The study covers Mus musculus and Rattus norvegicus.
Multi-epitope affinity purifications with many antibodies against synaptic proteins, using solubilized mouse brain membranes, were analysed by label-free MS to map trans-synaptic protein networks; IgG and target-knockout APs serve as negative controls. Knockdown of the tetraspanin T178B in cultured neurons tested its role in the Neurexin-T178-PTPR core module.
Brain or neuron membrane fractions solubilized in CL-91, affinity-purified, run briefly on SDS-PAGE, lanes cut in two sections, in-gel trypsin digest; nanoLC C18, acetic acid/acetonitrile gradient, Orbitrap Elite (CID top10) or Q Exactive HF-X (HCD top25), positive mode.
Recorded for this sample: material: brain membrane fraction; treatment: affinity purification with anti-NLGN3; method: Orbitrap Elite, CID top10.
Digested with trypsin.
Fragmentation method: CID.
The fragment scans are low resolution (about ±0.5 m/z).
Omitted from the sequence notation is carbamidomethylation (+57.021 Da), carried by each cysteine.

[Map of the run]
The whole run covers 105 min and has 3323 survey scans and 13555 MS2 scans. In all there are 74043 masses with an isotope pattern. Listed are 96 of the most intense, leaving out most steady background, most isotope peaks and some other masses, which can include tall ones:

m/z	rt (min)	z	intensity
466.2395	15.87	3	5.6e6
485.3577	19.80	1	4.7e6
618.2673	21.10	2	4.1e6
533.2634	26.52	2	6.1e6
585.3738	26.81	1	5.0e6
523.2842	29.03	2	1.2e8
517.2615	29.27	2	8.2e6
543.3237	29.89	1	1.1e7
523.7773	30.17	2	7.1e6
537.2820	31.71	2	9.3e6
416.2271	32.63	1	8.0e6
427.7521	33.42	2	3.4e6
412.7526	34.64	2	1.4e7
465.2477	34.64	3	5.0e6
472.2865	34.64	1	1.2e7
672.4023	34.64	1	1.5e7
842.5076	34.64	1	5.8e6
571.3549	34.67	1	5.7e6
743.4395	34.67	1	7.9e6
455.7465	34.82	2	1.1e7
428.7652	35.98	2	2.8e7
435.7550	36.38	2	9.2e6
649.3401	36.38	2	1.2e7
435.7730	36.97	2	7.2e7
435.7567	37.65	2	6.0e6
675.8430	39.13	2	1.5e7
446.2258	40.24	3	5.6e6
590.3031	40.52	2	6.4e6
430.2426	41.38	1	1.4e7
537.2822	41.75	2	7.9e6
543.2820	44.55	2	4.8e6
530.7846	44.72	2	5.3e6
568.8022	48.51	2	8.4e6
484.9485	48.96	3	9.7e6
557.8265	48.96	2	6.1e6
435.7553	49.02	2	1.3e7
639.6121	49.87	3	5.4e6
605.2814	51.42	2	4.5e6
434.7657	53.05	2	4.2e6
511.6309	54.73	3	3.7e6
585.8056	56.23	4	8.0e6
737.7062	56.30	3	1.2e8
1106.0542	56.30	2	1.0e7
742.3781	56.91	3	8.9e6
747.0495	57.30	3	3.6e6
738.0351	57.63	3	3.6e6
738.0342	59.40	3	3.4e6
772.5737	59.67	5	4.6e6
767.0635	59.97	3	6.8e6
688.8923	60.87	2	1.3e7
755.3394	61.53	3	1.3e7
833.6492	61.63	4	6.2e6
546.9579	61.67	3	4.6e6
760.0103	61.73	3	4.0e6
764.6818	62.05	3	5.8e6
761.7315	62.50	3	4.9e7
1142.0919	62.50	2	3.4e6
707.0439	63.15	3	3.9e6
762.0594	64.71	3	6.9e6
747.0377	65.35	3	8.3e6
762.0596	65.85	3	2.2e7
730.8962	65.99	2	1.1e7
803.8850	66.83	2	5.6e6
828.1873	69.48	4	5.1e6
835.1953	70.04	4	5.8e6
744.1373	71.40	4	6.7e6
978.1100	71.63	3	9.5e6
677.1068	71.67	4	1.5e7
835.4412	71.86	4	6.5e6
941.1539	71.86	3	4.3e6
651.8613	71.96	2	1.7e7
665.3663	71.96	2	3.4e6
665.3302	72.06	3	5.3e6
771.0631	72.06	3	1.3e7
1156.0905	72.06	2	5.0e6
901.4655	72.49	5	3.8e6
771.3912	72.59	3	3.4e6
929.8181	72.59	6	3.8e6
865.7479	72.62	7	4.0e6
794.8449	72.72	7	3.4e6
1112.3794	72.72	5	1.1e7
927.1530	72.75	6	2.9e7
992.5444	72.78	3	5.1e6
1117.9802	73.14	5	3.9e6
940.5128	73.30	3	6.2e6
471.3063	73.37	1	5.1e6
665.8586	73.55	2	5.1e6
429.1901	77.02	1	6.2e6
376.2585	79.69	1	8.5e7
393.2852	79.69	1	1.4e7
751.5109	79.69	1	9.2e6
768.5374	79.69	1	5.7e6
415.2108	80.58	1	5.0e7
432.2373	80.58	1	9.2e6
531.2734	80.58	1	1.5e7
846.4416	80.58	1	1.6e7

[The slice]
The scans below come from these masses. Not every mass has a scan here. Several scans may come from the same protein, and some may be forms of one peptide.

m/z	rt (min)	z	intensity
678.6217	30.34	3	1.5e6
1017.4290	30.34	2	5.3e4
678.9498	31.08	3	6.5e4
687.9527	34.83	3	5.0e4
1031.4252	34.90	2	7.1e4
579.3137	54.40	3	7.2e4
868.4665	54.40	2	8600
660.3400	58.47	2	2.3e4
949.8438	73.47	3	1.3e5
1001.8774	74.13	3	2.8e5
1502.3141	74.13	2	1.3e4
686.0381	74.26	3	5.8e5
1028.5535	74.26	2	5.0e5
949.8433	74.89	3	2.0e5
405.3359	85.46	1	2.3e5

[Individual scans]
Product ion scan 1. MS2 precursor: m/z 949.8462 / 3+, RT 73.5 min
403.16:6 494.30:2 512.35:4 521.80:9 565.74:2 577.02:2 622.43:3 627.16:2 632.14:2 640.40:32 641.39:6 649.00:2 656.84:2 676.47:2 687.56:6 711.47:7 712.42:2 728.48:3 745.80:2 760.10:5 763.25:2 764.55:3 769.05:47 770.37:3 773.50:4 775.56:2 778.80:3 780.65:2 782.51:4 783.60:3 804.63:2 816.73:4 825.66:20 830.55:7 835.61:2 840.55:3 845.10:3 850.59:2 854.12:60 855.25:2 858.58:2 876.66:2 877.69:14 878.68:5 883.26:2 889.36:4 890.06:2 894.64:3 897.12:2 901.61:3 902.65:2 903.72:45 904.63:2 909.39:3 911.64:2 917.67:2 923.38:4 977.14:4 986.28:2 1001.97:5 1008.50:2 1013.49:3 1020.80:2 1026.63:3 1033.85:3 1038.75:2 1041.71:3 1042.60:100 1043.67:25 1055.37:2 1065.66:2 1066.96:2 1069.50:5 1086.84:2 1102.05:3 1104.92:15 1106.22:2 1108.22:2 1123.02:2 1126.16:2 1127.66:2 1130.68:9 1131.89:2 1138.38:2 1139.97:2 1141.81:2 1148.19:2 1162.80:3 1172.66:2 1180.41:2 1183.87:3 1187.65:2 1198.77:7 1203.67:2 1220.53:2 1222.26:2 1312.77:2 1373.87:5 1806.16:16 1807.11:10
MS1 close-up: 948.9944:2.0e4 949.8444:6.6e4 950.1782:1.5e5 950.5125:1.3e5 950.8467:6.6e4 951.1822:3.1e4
Fragment matches: {"y6": 640.40, "y7 +A": 711.47, "y8 +A": 782.51, "y10 +PY": 1042.60, "y10²⁺": 521.80, "y11 +V": 1141.81, "y12 +G": 1198.77, "y19²⁺": 986.28, "b8": 877.69, "b11 +GPV": 1130.68, "b13 +DQ": 1373.87, "b13²⁺": 687.56, "b14²⁺ +Y": 769.05, "b15²⁺ +L": 825.66, "b16²⁺ +G": 854.12, "b17 +V": 1806.16, "b17²⁺": 903.72, "b21²⁺": 1104.92, "y6-H2O": 622.43, "y6 M+1": 641.39, "y7 M+1": 712.42, "y8 M+1": 783.60, "b8 M+1": 878.68, "y10 M+1": 1043.67, "b17 M+1": 1807.11}
Suggested sequence: (fo)-VPLPSEILGPVDQYLGVPYAAPPIGEK
Conf.: uncertain, 60%
Competing matches: VPLPS(fo)EILGPVDQYLGVPYAAPPIGEK, outside chance, 10%
Too few site-determining ions to place the modification firmly.
Source protein: Neuroligin-3 (Nlgn3, Q8BYM5, Mus musculus), if the peptide is right

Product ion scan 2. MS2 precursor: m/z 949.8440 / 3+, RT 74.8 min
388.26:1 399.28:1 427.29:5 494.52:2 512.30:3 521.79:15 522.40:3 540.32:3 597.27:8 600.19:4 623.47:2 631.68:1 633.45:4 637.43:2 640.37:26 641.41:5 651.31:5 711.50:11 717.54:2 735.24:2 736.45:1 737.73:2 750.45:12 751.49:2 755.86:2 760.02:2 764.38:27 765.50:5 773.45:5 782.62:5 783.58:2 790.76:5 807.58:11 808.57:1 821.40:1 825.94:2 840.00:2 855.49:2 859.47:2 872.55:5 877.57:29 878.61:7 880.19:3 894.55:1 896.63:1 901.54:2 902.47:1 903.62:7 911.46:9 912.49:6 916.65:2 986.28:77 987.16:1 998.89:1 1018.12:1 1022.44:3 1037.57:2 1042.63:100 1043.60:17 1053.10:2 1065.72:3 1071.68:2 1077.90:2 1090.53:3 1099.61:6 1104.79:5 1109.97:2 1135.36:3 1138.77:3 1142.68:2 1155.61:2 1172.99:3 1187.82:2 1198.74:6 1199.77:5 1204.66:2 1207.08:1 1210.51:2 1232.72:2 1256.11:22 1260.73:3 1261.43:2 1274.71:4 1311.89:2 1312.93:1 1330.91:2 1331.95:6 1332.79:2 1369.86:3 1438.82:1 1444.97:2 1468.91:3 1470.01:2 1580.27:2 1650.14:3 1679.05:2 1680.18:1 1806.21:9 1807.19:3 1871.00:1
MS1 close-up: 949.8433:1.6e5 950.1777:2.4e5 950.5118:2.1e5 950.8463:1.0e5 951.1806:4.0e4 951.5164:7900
Fragment matches: {"y6": 640.37, "y7 +A": 711.50, "y8 +A": 782.62, "y10 +PY": 1042.63, "y10²⁺": 521.79, "y12 +GV": 1198.74, "y13 +L": 1311.89, "y19²⁺": 986.28, "y24²⁺": 1256.11, "b5": 522.40, "b6 +E": 651.31, "b7 +I": 764.38, "b8 +L": 877.57, "b15": 1650.14, "b17 +GV": 1806.21, "b17²⁺": 903.62, "b21²⁺": 1104.79, "b6-H2O": 633.45, "b14-H2O²⁺": 760.02, "y6 M+1": 641.41, "y8 M+1": 783.58, "b8 M+1": 878.61, "y10 M+1": 1043.60, "y12 M+1": 1199.77, "y13 M+1": 1312.93, "b17 M+1": 1807.19}
Suggested sequence: (fo)-VPLPSEILGPVDQYLGVPYAAPPIGEK
Conf.: probable, 90%
Source protein: Neuroligin-3 (Nlgn3, Q8BYM5, Mus musculus)

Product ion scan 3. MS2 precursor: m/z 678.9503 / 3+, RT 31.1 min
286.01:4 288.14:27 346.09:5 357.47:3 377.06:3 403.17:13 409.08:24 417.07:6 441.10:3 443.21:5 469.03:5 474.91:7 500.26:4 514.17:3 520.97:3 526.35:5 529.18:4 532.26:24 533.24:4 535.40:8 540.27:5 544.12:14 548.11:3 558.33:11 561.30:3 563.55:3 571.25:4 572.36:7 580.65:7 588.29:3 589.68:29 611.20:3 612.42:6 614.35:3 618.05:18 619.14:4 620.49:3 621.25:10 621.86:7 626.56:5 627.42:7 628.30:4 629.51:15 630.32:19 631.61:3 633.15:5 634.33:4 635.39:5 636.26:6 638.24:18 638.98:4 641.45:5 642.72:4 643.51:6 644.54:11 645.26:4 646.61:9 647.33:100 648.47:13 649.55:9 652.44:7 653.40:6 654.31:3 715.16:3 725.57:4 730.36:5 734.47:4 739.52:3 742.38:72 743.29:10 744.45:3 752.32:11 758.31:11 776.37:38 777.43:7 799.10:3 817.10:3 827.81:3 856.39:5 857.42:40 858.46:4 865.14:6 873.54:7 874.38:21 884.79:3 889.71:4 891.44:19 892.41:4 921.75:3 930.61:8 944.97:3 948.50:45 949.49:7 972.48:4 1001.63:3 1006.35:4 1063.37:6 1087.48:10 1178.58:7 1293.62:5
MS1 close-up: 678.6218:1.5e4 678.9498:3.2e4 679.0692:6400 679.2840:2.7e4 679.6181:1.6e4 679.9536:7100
Fragment matches: {"y2 +IR": 288.14, "y3 +D": 403.17, "y4 +E": 532.26, "y5 +D": 647.33, "y6 +E": 776.37, "y7 +D": 891.44, "y8 +G": 948.50, "y9 +D": 1063.37, "y10²⁺ +N(deam)": 589.68, "b4": 443.21, "b5 +D": 558.33, "b7 +LA": 742.38, "b8 +D": 857.42, "b9 +N(deam)": 972.48, "b10 +D": 1087.48, "b10²⁺": 544.12, "b14²⁺": 752.32, "y6-H2O": 758.31, "y11-H2O²⁺": 638.24, "b5-H2O": 540.27, "b12-H2O²⁺": 621.25, "b12²⁺ or y5-NH3": 630.32, "b16²⁺ or y7-NH3": 874.38, "y4 M+1": 533.24, "y5 M+1": 648.47, "b7 M+1": 743.29, "y6 M+1": 777.43, "b8 M+1": 858.46, "y7 M+1": 892.41, "y8 M+1": 949.49}
Suggested sequence: KQGEDLADN(deam)DGDEDEDIR
Conf.: secure, 98%
Source protein: Neuroligin-3 (Nlgn3, Q8BYM5, Mus musculus)

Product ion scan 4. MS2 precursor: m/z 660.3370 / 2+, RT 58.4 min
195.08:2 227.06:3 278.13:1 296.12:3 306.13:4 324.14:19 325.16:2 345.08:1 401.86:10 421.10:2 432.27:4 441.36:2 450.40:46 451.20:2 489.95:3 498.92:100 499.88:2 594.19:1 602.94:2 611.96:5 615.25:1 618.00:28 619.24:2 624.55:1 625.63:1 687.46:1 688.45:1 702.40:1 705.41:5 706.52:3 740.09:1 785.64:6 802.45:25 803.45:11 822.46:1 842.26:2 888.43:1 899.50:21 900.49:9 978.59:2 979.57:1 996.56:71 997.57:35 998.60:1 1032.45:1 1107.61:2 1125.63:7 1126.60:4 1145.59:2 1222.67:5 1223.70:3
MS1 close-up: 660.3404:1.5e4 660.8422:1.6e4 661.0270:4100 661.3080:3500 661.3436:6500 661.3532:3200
Fragment matches: {"y4": 432.27, "y6 +SW": 705.41, "y7 +P": 802.45, "y7²⁺": 401.86, "y8 +P": 899.50, "y8²⁺": 450.40, "y9 +P": 996.56, "y9²⁺": 498.92, "y10 +E": 1125.63, "y11 +P": 1222.67, "y11²⁺": 611.96, "b3 +PPE": 324.14, "b7": 702.40, "b8 +W": 888.43, "b11 +SGI": 1145.59, "y9-H2O²⁺": 489.95, "y11-H2O²⁺": 602.94, "b3-H2O": 306.13, "a3": 296.12, "y6 M+1": 706.52, "y7 M+1": 803.45, "y8 M+1": 900.49, "y9 M+1": 997.57, "y10 M+1": 1126.60, "y11 M+1": 1223.70}
Suggested sequence: PPEPPPSWSGIR
Conf.: probable, 90%
Source protein: Neuroligin-3 (Nlgn3, Q8BYM5, Mus musculus)

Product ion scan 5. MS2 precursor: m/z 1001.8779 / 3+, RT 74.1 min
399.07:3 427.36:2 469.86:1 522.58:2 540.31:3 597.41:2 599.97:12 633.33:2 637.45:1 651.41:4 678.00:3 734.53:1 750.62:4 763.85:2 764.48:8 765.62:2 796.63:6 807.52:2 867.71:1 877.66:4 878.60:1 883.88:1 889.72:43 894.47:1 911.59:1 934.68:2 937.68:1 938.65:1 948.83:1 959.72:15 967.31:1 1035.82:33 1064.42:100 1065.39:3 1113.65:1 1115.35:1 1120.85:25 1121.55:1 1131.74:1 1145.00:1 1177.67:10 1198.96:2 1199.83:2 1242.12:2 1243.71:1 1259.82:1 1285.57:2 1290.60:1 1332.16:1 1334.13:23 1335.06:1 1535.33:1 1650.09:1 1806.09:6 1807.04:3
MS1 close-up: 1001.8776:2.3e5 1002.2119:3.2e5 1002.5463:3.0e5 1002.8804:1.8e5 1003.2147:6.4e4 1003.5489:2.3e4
Against scan 2, the neutral mass is about 156.10 Da heavier. Recurring here: that scan's b6, b7, b8 and b17. Shifted by that mass, divided by the ion's charge: that scan's y6 to 796.63 (y7 here), y10 to 1198.96 (y11 here), y10²⁺ to 599.97 (y11²⁺ here), y19²⁺ to 1064.42 (y20²⁺ here), y24²⁺ to 1334.13 (y25²⁺ here).
Fragment matches: {"y7": 796.63, "y7²⁺": 399.07, "y11": 1198.96, "y11²⁺": 599.97, "y13²⁺ +GV": 678.00, "y19²⁺": 1035.82, "y20²⁺ +G": 1064.42, "y21²⁺ +L": 1120.85, "y25²⁺": 1334.13, "y25³⁺": 889.72, "y27³⁺ +PL": 959.72, "b6": 651.41, "b7 +I": 764.48, "b8 +L": 877.66, "b9 +G": 934.68, "b17": 1806.09, "b7 M+1": 765.62, "b8 M+1": 878.60, "y11 M+1": 1199.83, "b17 M+1": 1807.04}
Suggested sequence: (fo)-VPLPSEILGPVDQYLGVPYAAPPIGEKR
Conf.: probable, 85%
Source protein: Neuroligin-3 (Nlgn3, Q8BYM5, Mus musculus)

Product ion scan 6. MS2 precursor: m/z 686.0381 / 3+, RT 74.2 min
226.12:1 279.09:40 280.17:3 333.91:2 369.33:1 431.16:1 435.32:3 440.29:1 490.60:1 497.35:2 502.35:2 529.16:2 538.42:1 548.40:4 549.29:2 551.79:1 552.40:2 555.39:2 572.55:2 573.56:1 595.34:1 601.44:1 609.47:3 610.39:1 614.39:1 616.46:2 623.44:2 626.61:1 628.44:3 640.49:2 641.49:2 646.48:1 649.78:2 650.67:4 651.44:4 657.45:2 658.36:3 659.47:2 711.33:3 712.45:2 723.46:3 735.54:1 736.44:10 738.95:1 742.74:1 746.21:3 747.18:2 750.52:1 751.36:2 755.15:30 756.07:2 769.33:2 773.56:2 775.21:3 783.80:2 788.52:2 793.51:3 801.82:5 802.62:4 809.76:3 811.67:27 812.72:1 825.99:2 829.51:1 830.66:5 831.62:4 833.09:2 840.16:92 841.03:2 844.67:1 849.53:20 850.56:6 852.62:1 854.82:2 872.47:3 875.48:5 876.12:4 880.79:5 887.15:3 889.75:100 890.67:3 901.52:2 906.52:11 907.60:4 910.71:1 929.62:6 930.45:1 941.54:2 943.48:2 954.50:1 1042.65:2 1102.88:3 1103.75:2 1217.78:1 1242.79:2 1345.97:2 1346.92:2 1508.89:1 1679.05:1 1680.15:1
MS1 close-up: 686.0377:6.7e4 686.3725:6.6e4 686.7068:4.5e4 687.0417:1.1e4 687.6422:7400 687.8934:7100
Fragment matches: {"y2 +PY": 279.09, "y4 +GV": 435.32, "y5 +L": 548.40, "y6 +Y": 711.33, "b7": 736.44, "b8 +L": 849.53, "b9 +G": 906.52, "b10²⁺ +P": 502.35, "b12²⁺ +VD": 609.47, "b14²⁺ +QY": 755.15, "b15²⁺ +L": 811.67, "b16²⁺ +G": 840.16, "b17²⁺ +V": 889.75, "b8 M+1": 850.56, "b9 M+1": 907.60}
Suggested sequence: VPLPSEILGPVDQYLGVPY
Conf.: probable, 90%
Source protein: Neuroligin-3 (Nlgn3, Q8BYM5, Mus musculus)

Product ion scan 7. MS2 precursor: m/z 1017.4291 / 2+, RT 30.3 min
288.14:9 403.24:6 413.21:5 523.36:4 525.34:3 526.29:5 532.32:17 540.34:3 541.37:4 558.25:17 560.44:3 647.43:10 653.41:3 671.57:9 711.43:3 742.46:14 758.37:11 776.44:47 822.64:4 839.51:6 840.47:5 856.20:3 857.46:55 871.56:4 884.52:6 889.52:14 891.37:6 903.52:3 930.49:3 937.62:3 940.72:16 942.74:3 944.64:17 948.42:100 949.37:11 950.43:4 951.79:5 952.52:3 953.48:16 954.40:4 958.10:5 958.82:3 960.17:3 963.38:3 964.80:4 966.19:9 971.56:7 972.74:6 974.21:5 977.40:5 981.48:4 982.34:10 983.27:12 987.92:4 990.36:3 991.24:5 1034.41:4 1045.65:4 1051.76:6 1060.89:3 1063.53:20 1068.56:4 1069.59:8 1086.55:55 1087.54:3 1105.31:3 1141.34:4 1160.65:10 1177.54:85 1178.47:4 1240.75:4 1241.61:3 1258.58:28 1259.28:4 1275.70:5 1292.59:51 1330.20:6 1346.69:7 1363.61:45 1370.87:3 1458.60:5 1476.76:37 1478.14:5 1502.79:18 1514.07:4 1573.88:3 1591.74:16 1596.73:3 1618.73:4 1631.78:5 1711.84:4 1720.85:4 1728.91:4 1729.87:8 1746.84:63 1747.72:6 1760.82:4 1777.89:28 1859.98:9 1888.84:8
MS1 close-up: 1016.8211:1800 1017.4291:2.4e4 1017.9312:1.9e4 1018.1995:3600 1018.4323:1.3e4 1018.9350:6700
Against scan 3, this peptide measures about 0.99 Da lighter. The peaks in common include that scan's y2, y3, y4, y5, y6, y7, y8 and y9.
Fragment matches: {"y2 +IR": 288.14, "y3 +D": 403.24, "y4 +E": 532.32, "y5 +D": 647.43, "y6 +E": 776.44, "y7 +D": 891.37, "y8 +G": 948.42, "y9 +D": 1063.53, "y10 +N": 1177.54, "y11 +D": 1292.59, "y12 +A": 1363.61, "y13 +L": 1476.76, "y14 +D": 1591.74, "y15 +E": 1720.85, "y16 +G": 1777.89, "y16²⁺": 889.52, "b5": 558.25, "b6 +L": 671.57, "b7 +A": 742.46, "b8 +D": 857.46, "b9 +N": 971.56, "b10 +D": 1086.55, "b12 +GD": 1258.58, "b14 +ED": 1502.79, "b15 +E": 1631.78, "b16 +D": 1746.84, "b17 +I": 1859.98, "y6-H2O": 758.37, "y13-H2O": 1458.60, "y16-NH3": 1760.82, "y17-NH3": 1888.84, "y17-H2O²⁺": 944.64, "b5-H2O": 540.34, "b5-NH3": 541.37, "b6-H2O": 653.41, "b8-H2O": 839.51, "b10-H2O": 1068.56, "b10-NH3": 1069.59, "b9-H2O or y17²⁺": 953.48, "y8 M+1": 949.37, "b10 M+1": 1087.54, "y10 M+1": 1178.47, "b16 M+1": 1747.72}
Suggested sequence: KQGEDLADNDGDEDEDIR
Conf.: secure, 99%
Source protein: Neuroligin-3 (Nlgn3, Q8BYM5, Mus musculus)

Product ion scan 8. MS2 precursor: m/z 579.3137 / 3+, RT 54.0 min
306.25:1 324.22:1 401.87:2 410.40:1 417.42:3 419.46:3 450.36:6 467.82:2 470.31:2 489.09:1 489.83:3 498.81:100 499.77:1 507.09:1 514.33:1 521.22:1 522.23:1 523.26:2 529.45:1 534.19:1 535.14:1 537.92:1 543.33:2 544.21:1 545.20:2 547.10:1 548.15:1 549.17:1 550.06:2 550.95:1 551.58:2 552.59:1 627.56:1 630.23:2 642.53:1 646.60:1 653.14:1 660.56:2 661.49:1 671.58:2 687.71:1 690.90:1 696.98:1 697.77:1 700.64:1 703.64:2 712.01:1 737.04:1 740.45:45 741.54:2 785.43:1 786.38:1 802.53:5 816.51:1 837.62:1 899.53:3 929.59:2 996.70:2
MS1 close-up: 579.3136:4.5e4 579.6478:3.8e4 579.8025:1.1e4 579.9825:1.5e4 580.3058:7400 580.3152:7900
Relative to scan 4, the neutral mass is about 416.26 Da heavier. The peaks in common include that scan's y7, y8, y8²⁺, y9 and y9²⁺. Moved by the same mass: scan 4's b3 to 740.45 (b6 here).
Fragment matches: {"y7": 802.53, "y8 +P": 899.53, "y8²⁺": 450.36, "y9 +P": 996.70, "y9²⁺": 498.81, "b3 +RFL": 417.42, "b6 +PPE": 740.45, "b7²⁺ +P": 419.46, "b8²⁺ +P": 467.82, "y9-H2O²⁺": 489.83, "b6 M+1": 741.54}
Suggested sequence: RFLPPEPPPSWSGIR
Conf.: secure, 99%
Source protein: Neuroligin-3 (Nlgn3, Q8BYM5, Mus musculus)

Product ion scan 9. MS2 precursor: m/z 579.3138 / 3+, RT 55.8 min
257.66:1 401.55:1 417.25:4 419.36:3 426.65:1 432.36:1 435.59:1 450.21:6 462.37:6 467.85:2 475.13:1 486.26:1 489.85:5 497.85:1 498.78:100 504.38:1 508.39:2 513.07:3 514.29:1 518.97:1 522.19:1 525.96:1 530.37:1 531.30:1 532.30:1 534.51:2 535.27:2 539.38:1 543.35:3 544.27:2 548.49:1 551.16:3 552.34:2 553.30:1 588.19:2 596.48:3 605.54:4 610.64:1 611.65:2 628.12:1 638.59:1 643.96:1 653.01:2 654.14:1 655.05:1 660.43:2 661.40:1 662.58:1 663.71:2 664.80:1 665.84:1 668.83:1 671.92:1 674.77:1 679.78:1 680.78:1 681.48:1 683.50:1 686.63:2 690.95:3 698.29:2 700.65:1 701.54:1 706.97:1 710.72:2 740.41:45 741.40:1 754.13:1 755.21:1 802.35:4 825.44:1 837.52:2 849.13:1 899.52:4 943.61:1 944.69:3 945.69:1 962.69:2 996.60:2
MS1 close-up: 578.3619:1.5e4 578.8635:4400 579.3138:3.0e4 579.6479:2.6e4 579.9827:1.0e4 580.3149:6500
Same precursor as scan 8, but 2 min later. Shared peaks include that scan's b3, b6, b7²⁺, y7, y8, y8²⁺, y9 and y9²⁺.
Fragment matches: {"y7": 802.35, "y8 +P": 899.52, "y8²⁺": 450.21, "y9 +P": 996.60, "y9²⁺": 498.78, "y12²⁺ +PPE": 660.43, "b3 +RFL": 417.25, "b6 +PPE": 740.41, "b7 +P": 837.52, "b7²⁺": 419.36, "y9-H2O²⁺": 489.85, "b6 M+1": 741.40}
Suggested sequence: RFLPPEPPPSWSGIR
Conf.: secure, 99%
Source protein: Neuroligin-3 (Nlgn3, Q8BYM5, Mus musculus)

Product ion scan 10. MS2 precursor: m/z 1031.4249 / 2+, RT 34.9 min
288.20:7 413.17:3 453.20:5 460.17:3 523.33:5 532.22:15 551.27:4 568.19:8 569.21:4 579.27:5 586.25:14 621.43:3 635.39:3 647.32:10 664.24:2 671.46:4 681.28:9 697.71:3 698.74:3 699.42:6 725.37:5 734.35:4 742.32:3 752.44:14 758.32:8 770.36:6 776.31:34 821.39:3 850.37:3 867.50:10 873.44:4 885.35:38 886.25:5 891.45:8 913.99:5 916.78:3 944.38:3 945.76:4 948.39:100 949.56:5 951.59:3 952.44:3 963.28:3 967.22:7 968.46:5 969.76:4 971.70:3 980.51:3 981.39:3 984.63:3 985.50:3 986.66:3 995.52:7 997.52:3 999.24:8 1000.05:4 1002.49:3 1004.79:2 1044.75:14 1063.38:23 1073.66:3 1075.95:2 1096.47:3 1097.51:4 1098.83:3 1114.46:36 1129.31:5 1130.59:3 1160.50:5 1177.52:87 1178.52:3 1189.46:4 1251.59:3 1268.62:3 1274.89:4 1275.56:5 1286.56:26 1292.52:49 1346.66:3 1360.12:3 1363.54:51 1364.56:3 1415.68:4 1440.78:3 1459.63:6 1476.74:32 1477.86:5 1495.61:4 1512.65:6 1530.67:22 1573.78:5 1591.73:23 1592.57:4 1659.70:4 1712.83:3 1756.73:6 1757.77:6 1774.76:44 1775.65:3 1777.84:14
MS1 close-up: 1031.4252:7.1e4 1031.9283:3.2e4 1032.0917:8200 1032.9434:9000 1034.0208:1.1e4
Compared with scan 7, this peptide measures about 27.99 Da heavier. The peaks in common include that scan's y8, y9, y10, y11, y12, y13, y14 and y16. Moved by the same mass: that scan's b5 to 586.25, b6 to 699.42, b7 to 770.36, b8 to 885.35, b9 to 999.24.
Fragment matches: {"y2 +IR": 288.20, "y4 +ED": 532.22, "y5 +D": 647.32, "y6 +E": 776.31, "y7 +D": 891.45, "y8 +G": 948.39, "y9 +D": 1063.38, "y10 +N": 1177.52, "y11 +D": 1292.52, "y12 +A": 1363.54, "y13 +L": 1476.74, "y14 +D": 1591.73, "y16 +GE": 1777.84, "b5": 586.25, "b6 +L": 699.42, "b7 +A": 770.36, "b8 +D": 885.35, "b9 +N": 999.24, "b10 +D": 1114.46, "b12 +GD": 1286.56, "b13 +E": 1415.68, "b14 +D": 1530.67, "b15 +E": 1659.70, "b16 +D": 1774.76, "y6-H2O": 758.32, "y7-H2O": 873.44, "y10-NH3": 1160.50, "y11-NH3": 1275.56, "y13-NH3": 1459.63, "y14-H2O": 1573.78, "b4-H2O": 453.20, "b5-H2O": 568.19, "b6-H2O": 681.28, "b7-H2O": 752.44, "b8-H2O": 867.50, "b9-H2O": 981.39, "b10-H2O": 1096.47, "b10-NH3": 1097.51, "b12-H2O": 1268.62, "b14-H2O": 1512.65, "b16-H2O": 1756.73, "a6": 671.46, "a7": 742.32, "b8 M+1": 886.25, "y8 M+1": 949.56, "b9 M+1": 1000.05, "y10 M+1": 1178.52, "y12 M+1": 1364.56, "y13 M+1": 1477.86, "y14 M+1": 1592.57, "b16 M+1": 1775.65}
Suggested sequence: (fo)-KQGEDLADNDGDEDEDIR
Conf.: probable, 85%
Source protein: Neuroligin-3 (Nlgn3, Q8BYM5, Mus musculus)

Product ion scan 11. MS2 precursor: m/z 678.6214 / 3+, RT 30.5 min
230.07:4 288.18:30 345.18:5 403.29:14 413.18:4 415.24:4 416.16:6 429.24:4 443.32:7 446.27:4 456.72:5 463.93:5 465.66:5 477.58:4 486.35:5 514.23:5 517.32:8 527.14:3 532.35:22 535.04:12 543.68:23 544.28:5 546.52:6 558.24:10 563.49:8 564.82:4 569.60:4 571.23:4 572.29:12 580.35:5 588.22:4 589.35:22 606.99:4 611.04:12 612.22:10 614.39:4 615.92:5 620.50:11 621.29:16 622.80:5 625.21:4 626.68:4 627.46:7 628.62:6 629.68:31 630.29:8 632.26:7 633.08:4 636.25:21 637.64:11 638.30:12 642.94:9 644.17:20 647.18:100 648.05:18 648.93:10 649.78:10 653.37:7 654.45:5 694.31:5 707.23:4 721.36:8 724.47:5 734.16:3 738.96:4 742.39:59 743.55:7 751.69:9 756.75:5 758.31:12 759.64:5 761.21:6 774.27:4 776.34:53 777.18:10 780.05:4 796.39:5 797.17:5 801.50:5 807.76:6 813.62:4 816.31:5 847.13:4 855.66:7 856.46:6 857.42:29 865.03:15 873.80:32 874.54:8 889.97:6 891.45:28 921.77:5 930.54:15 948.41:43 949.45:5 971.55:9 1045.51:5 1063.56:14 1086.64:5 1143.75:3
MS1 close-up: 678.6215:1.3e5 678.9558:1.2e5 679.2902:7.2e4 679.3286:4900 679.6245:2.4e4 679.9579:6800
Same neutral mass as scan 7, at another charge and at about the same time. The peaks in common include that scan's b9, b10, y2, y3, y6, y7, y8 and y9.
Fragment matches: {"y2 +IR": 288.18, "y3 +D": 403.29, "y6 +EDE": 776.34, "y7 +D": 891.45, "y8 +G": 948.41, "y9 +D": 1063.56, "y10²⁺ +N": 589.35, "y13²⁺ +LAD": 738.96, "y14²⁺ +D": 796.39, "b4": 443.32, "b5 +D": 558.24, "b7 +LA": 742.39, "b8 +D": 857.42, "b9 +N": 971.55, "b9²⁺": 486.35, "b10 +D": 1086.64, "b10²⁺": 543.68, "b11²⁺ +G": 572.29, "b12²⁺ +D": 629.68, "b13²⁺ +E": 694.31, "b14²⁺ +D": 751.69, "b15²⁺ +E": 816.31, "b16²⁺ +D": 873.80, "b17²⁺ +I": 930.54, "y6-H2O": 758.31, "b6-H2O": 653.37, "b16-H2O²⁺": 865.03, "y4 or y9²⁺": 532.35, "y5 or y11²⁺": 647.18, "b7 M+1": 743.55, "y6 M+1": 777.18, "y8 M+1": 949.45}
Suggested sequence: KQGEDLADNDGDEDEDIR
Conf.: secure, 99%
Source protein: Neuroligin-3 (Nlgn3, Q8BYM5, Mus musculus)

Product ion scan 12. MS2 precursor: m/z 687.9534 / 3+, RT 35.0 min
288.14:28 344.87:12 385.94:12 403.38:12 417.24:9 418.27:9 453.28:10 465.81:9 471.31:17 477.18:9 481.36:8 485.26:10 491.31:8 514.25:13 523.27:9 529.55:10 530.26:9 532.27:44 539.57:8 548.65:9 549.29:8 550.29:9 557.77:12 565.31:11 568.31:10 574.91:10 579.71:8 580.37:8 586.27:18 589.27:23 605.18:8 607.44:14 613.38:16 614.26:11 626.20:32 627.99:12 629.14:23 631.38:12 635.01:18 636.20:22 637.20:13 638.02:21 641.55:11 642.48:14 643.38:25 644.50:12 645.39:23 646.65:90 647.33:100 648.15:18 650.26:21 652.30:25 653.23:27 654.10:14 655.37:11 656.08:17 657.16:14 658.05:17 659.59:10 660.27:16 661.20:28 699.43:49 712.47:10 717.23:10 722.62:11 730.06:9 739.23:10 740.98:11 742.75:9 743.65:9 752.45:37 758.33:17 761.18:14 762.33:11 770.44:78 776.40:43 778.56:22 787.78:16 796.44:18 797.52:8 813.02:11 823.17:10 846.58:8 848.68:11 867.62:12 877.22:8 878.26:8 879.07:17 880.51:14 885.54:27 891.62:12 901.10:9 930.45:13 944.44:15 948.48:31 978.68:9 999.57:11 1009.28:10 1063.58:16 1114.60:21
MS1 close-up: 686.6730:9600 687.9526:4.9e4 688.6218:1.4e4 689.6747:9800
The same neutral mass as scan 10, in a different charge state and at about the same time. Shared peaks include that scan's b6, b7, b8, b9, b10, y5, y6 and y8.
Fragment matches: {"y3 +DIR": 403.38, "y5 +DE": 647.33, "y6 +E": 776.40, "y8 +GD": 948.48, "y10²⁺ +ND": 589.27, "y11²⁺ +D": 646.65, "y14²⁺ +DLA": 796.44, "b4": 471.31, "b6 +DL": 699.43, "b7 +A": 770.44, "b7²⁺": 385.94, "b8 +D": 885.54, "b9 +N": 999.57, "b10 +D": 1114.60, "b10²⁺": 557.77, "y8-H2O": 930.45, "y10-H2O²⁺": 580.37, "b4-H2O": 453.28, "b5-H2O": 568.31, "b7-H2O": 752.45, "b9-H2O²⁺": 491.31, "y4 or y9²⁺": 532.27, "b5 or b11²⁺": 586.27, "b17²⁺ or y17-H2O²⁺": 944.44, "y5 M+1": 648.15}
Suggested sequence: (fo)-KQGEDLADNDGDEDEDIR
Conf.: favoured, 65%
Competing matches: K(fo)QGEDLADNDGDEDEDIR, outside chance, 10%
Too few site-determining ions to place the modification firmly.
Source protein: Neuroligin-3 (Nlgn3, Q8BYM5, Mus musculus), if the peptide is right

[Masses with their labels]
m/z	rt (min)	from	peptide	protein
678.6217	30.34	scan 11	KQGEDLADNDGDEDEDIR	Nlgn3
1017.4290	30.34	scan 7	KQGEDLADNDGDEDEDIR	Nlgn3
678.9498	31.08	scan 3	KQGEDLADN(deam)DGDEDEDIR	Nlgn3
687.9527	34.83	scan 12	(fo)-KQGEDLADNDGDEDEDIR (uncertain)	Nlgn3, if the peptide is right
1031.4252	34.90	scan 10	(fo)-KQGEDLADNDGDEDEDIR	Nlgn3
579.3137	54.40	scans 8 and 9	RFLPPEPPPSWSGIR	Nlgn3
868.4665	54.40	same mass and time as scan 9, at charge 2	RFLPPEPPPSWSGIR	Nlgn3
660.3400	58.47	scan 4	PPEPPPSWSGIR	Nlgn3
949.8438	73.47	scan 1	(fo)-VPLPSEILGPVDQYLGVPYAAPPIGEK (uncertain)	Nlgn3, if the peptide is right
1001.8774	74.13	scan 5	(fo)-VPLPSEILGPVDQYLGVPYAAPPIGEKR	Nlgn3
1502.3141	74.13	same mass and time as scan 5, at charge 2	(fo)-VPLPSEILGPVDQYLGVPYAAPPIGEKR	Nlgn3
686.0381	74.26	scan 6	VPLPSEILGPVDQYLGVPY	Nlgn3
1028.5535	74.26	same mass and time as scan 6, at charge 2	VPLPSEILGPVDQYLGVPY	Nlgn3
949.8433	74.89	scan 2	(fo)-VPLPSEILGPVDQYLGVPYAAPPIGEK	Nlgn3
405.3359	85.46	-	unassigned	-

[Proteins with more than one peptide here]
- Scans 2, 3, 4, 5, 6, 7, 8, 9, 10 and 11: 6 peptides of Neuroligin-3 (Nlgn3, Q8BYM5, Mus musculus). These scans cover residues 53-94 and 155-172 of its 825 residues. Scans 1 and 12 may belong here too.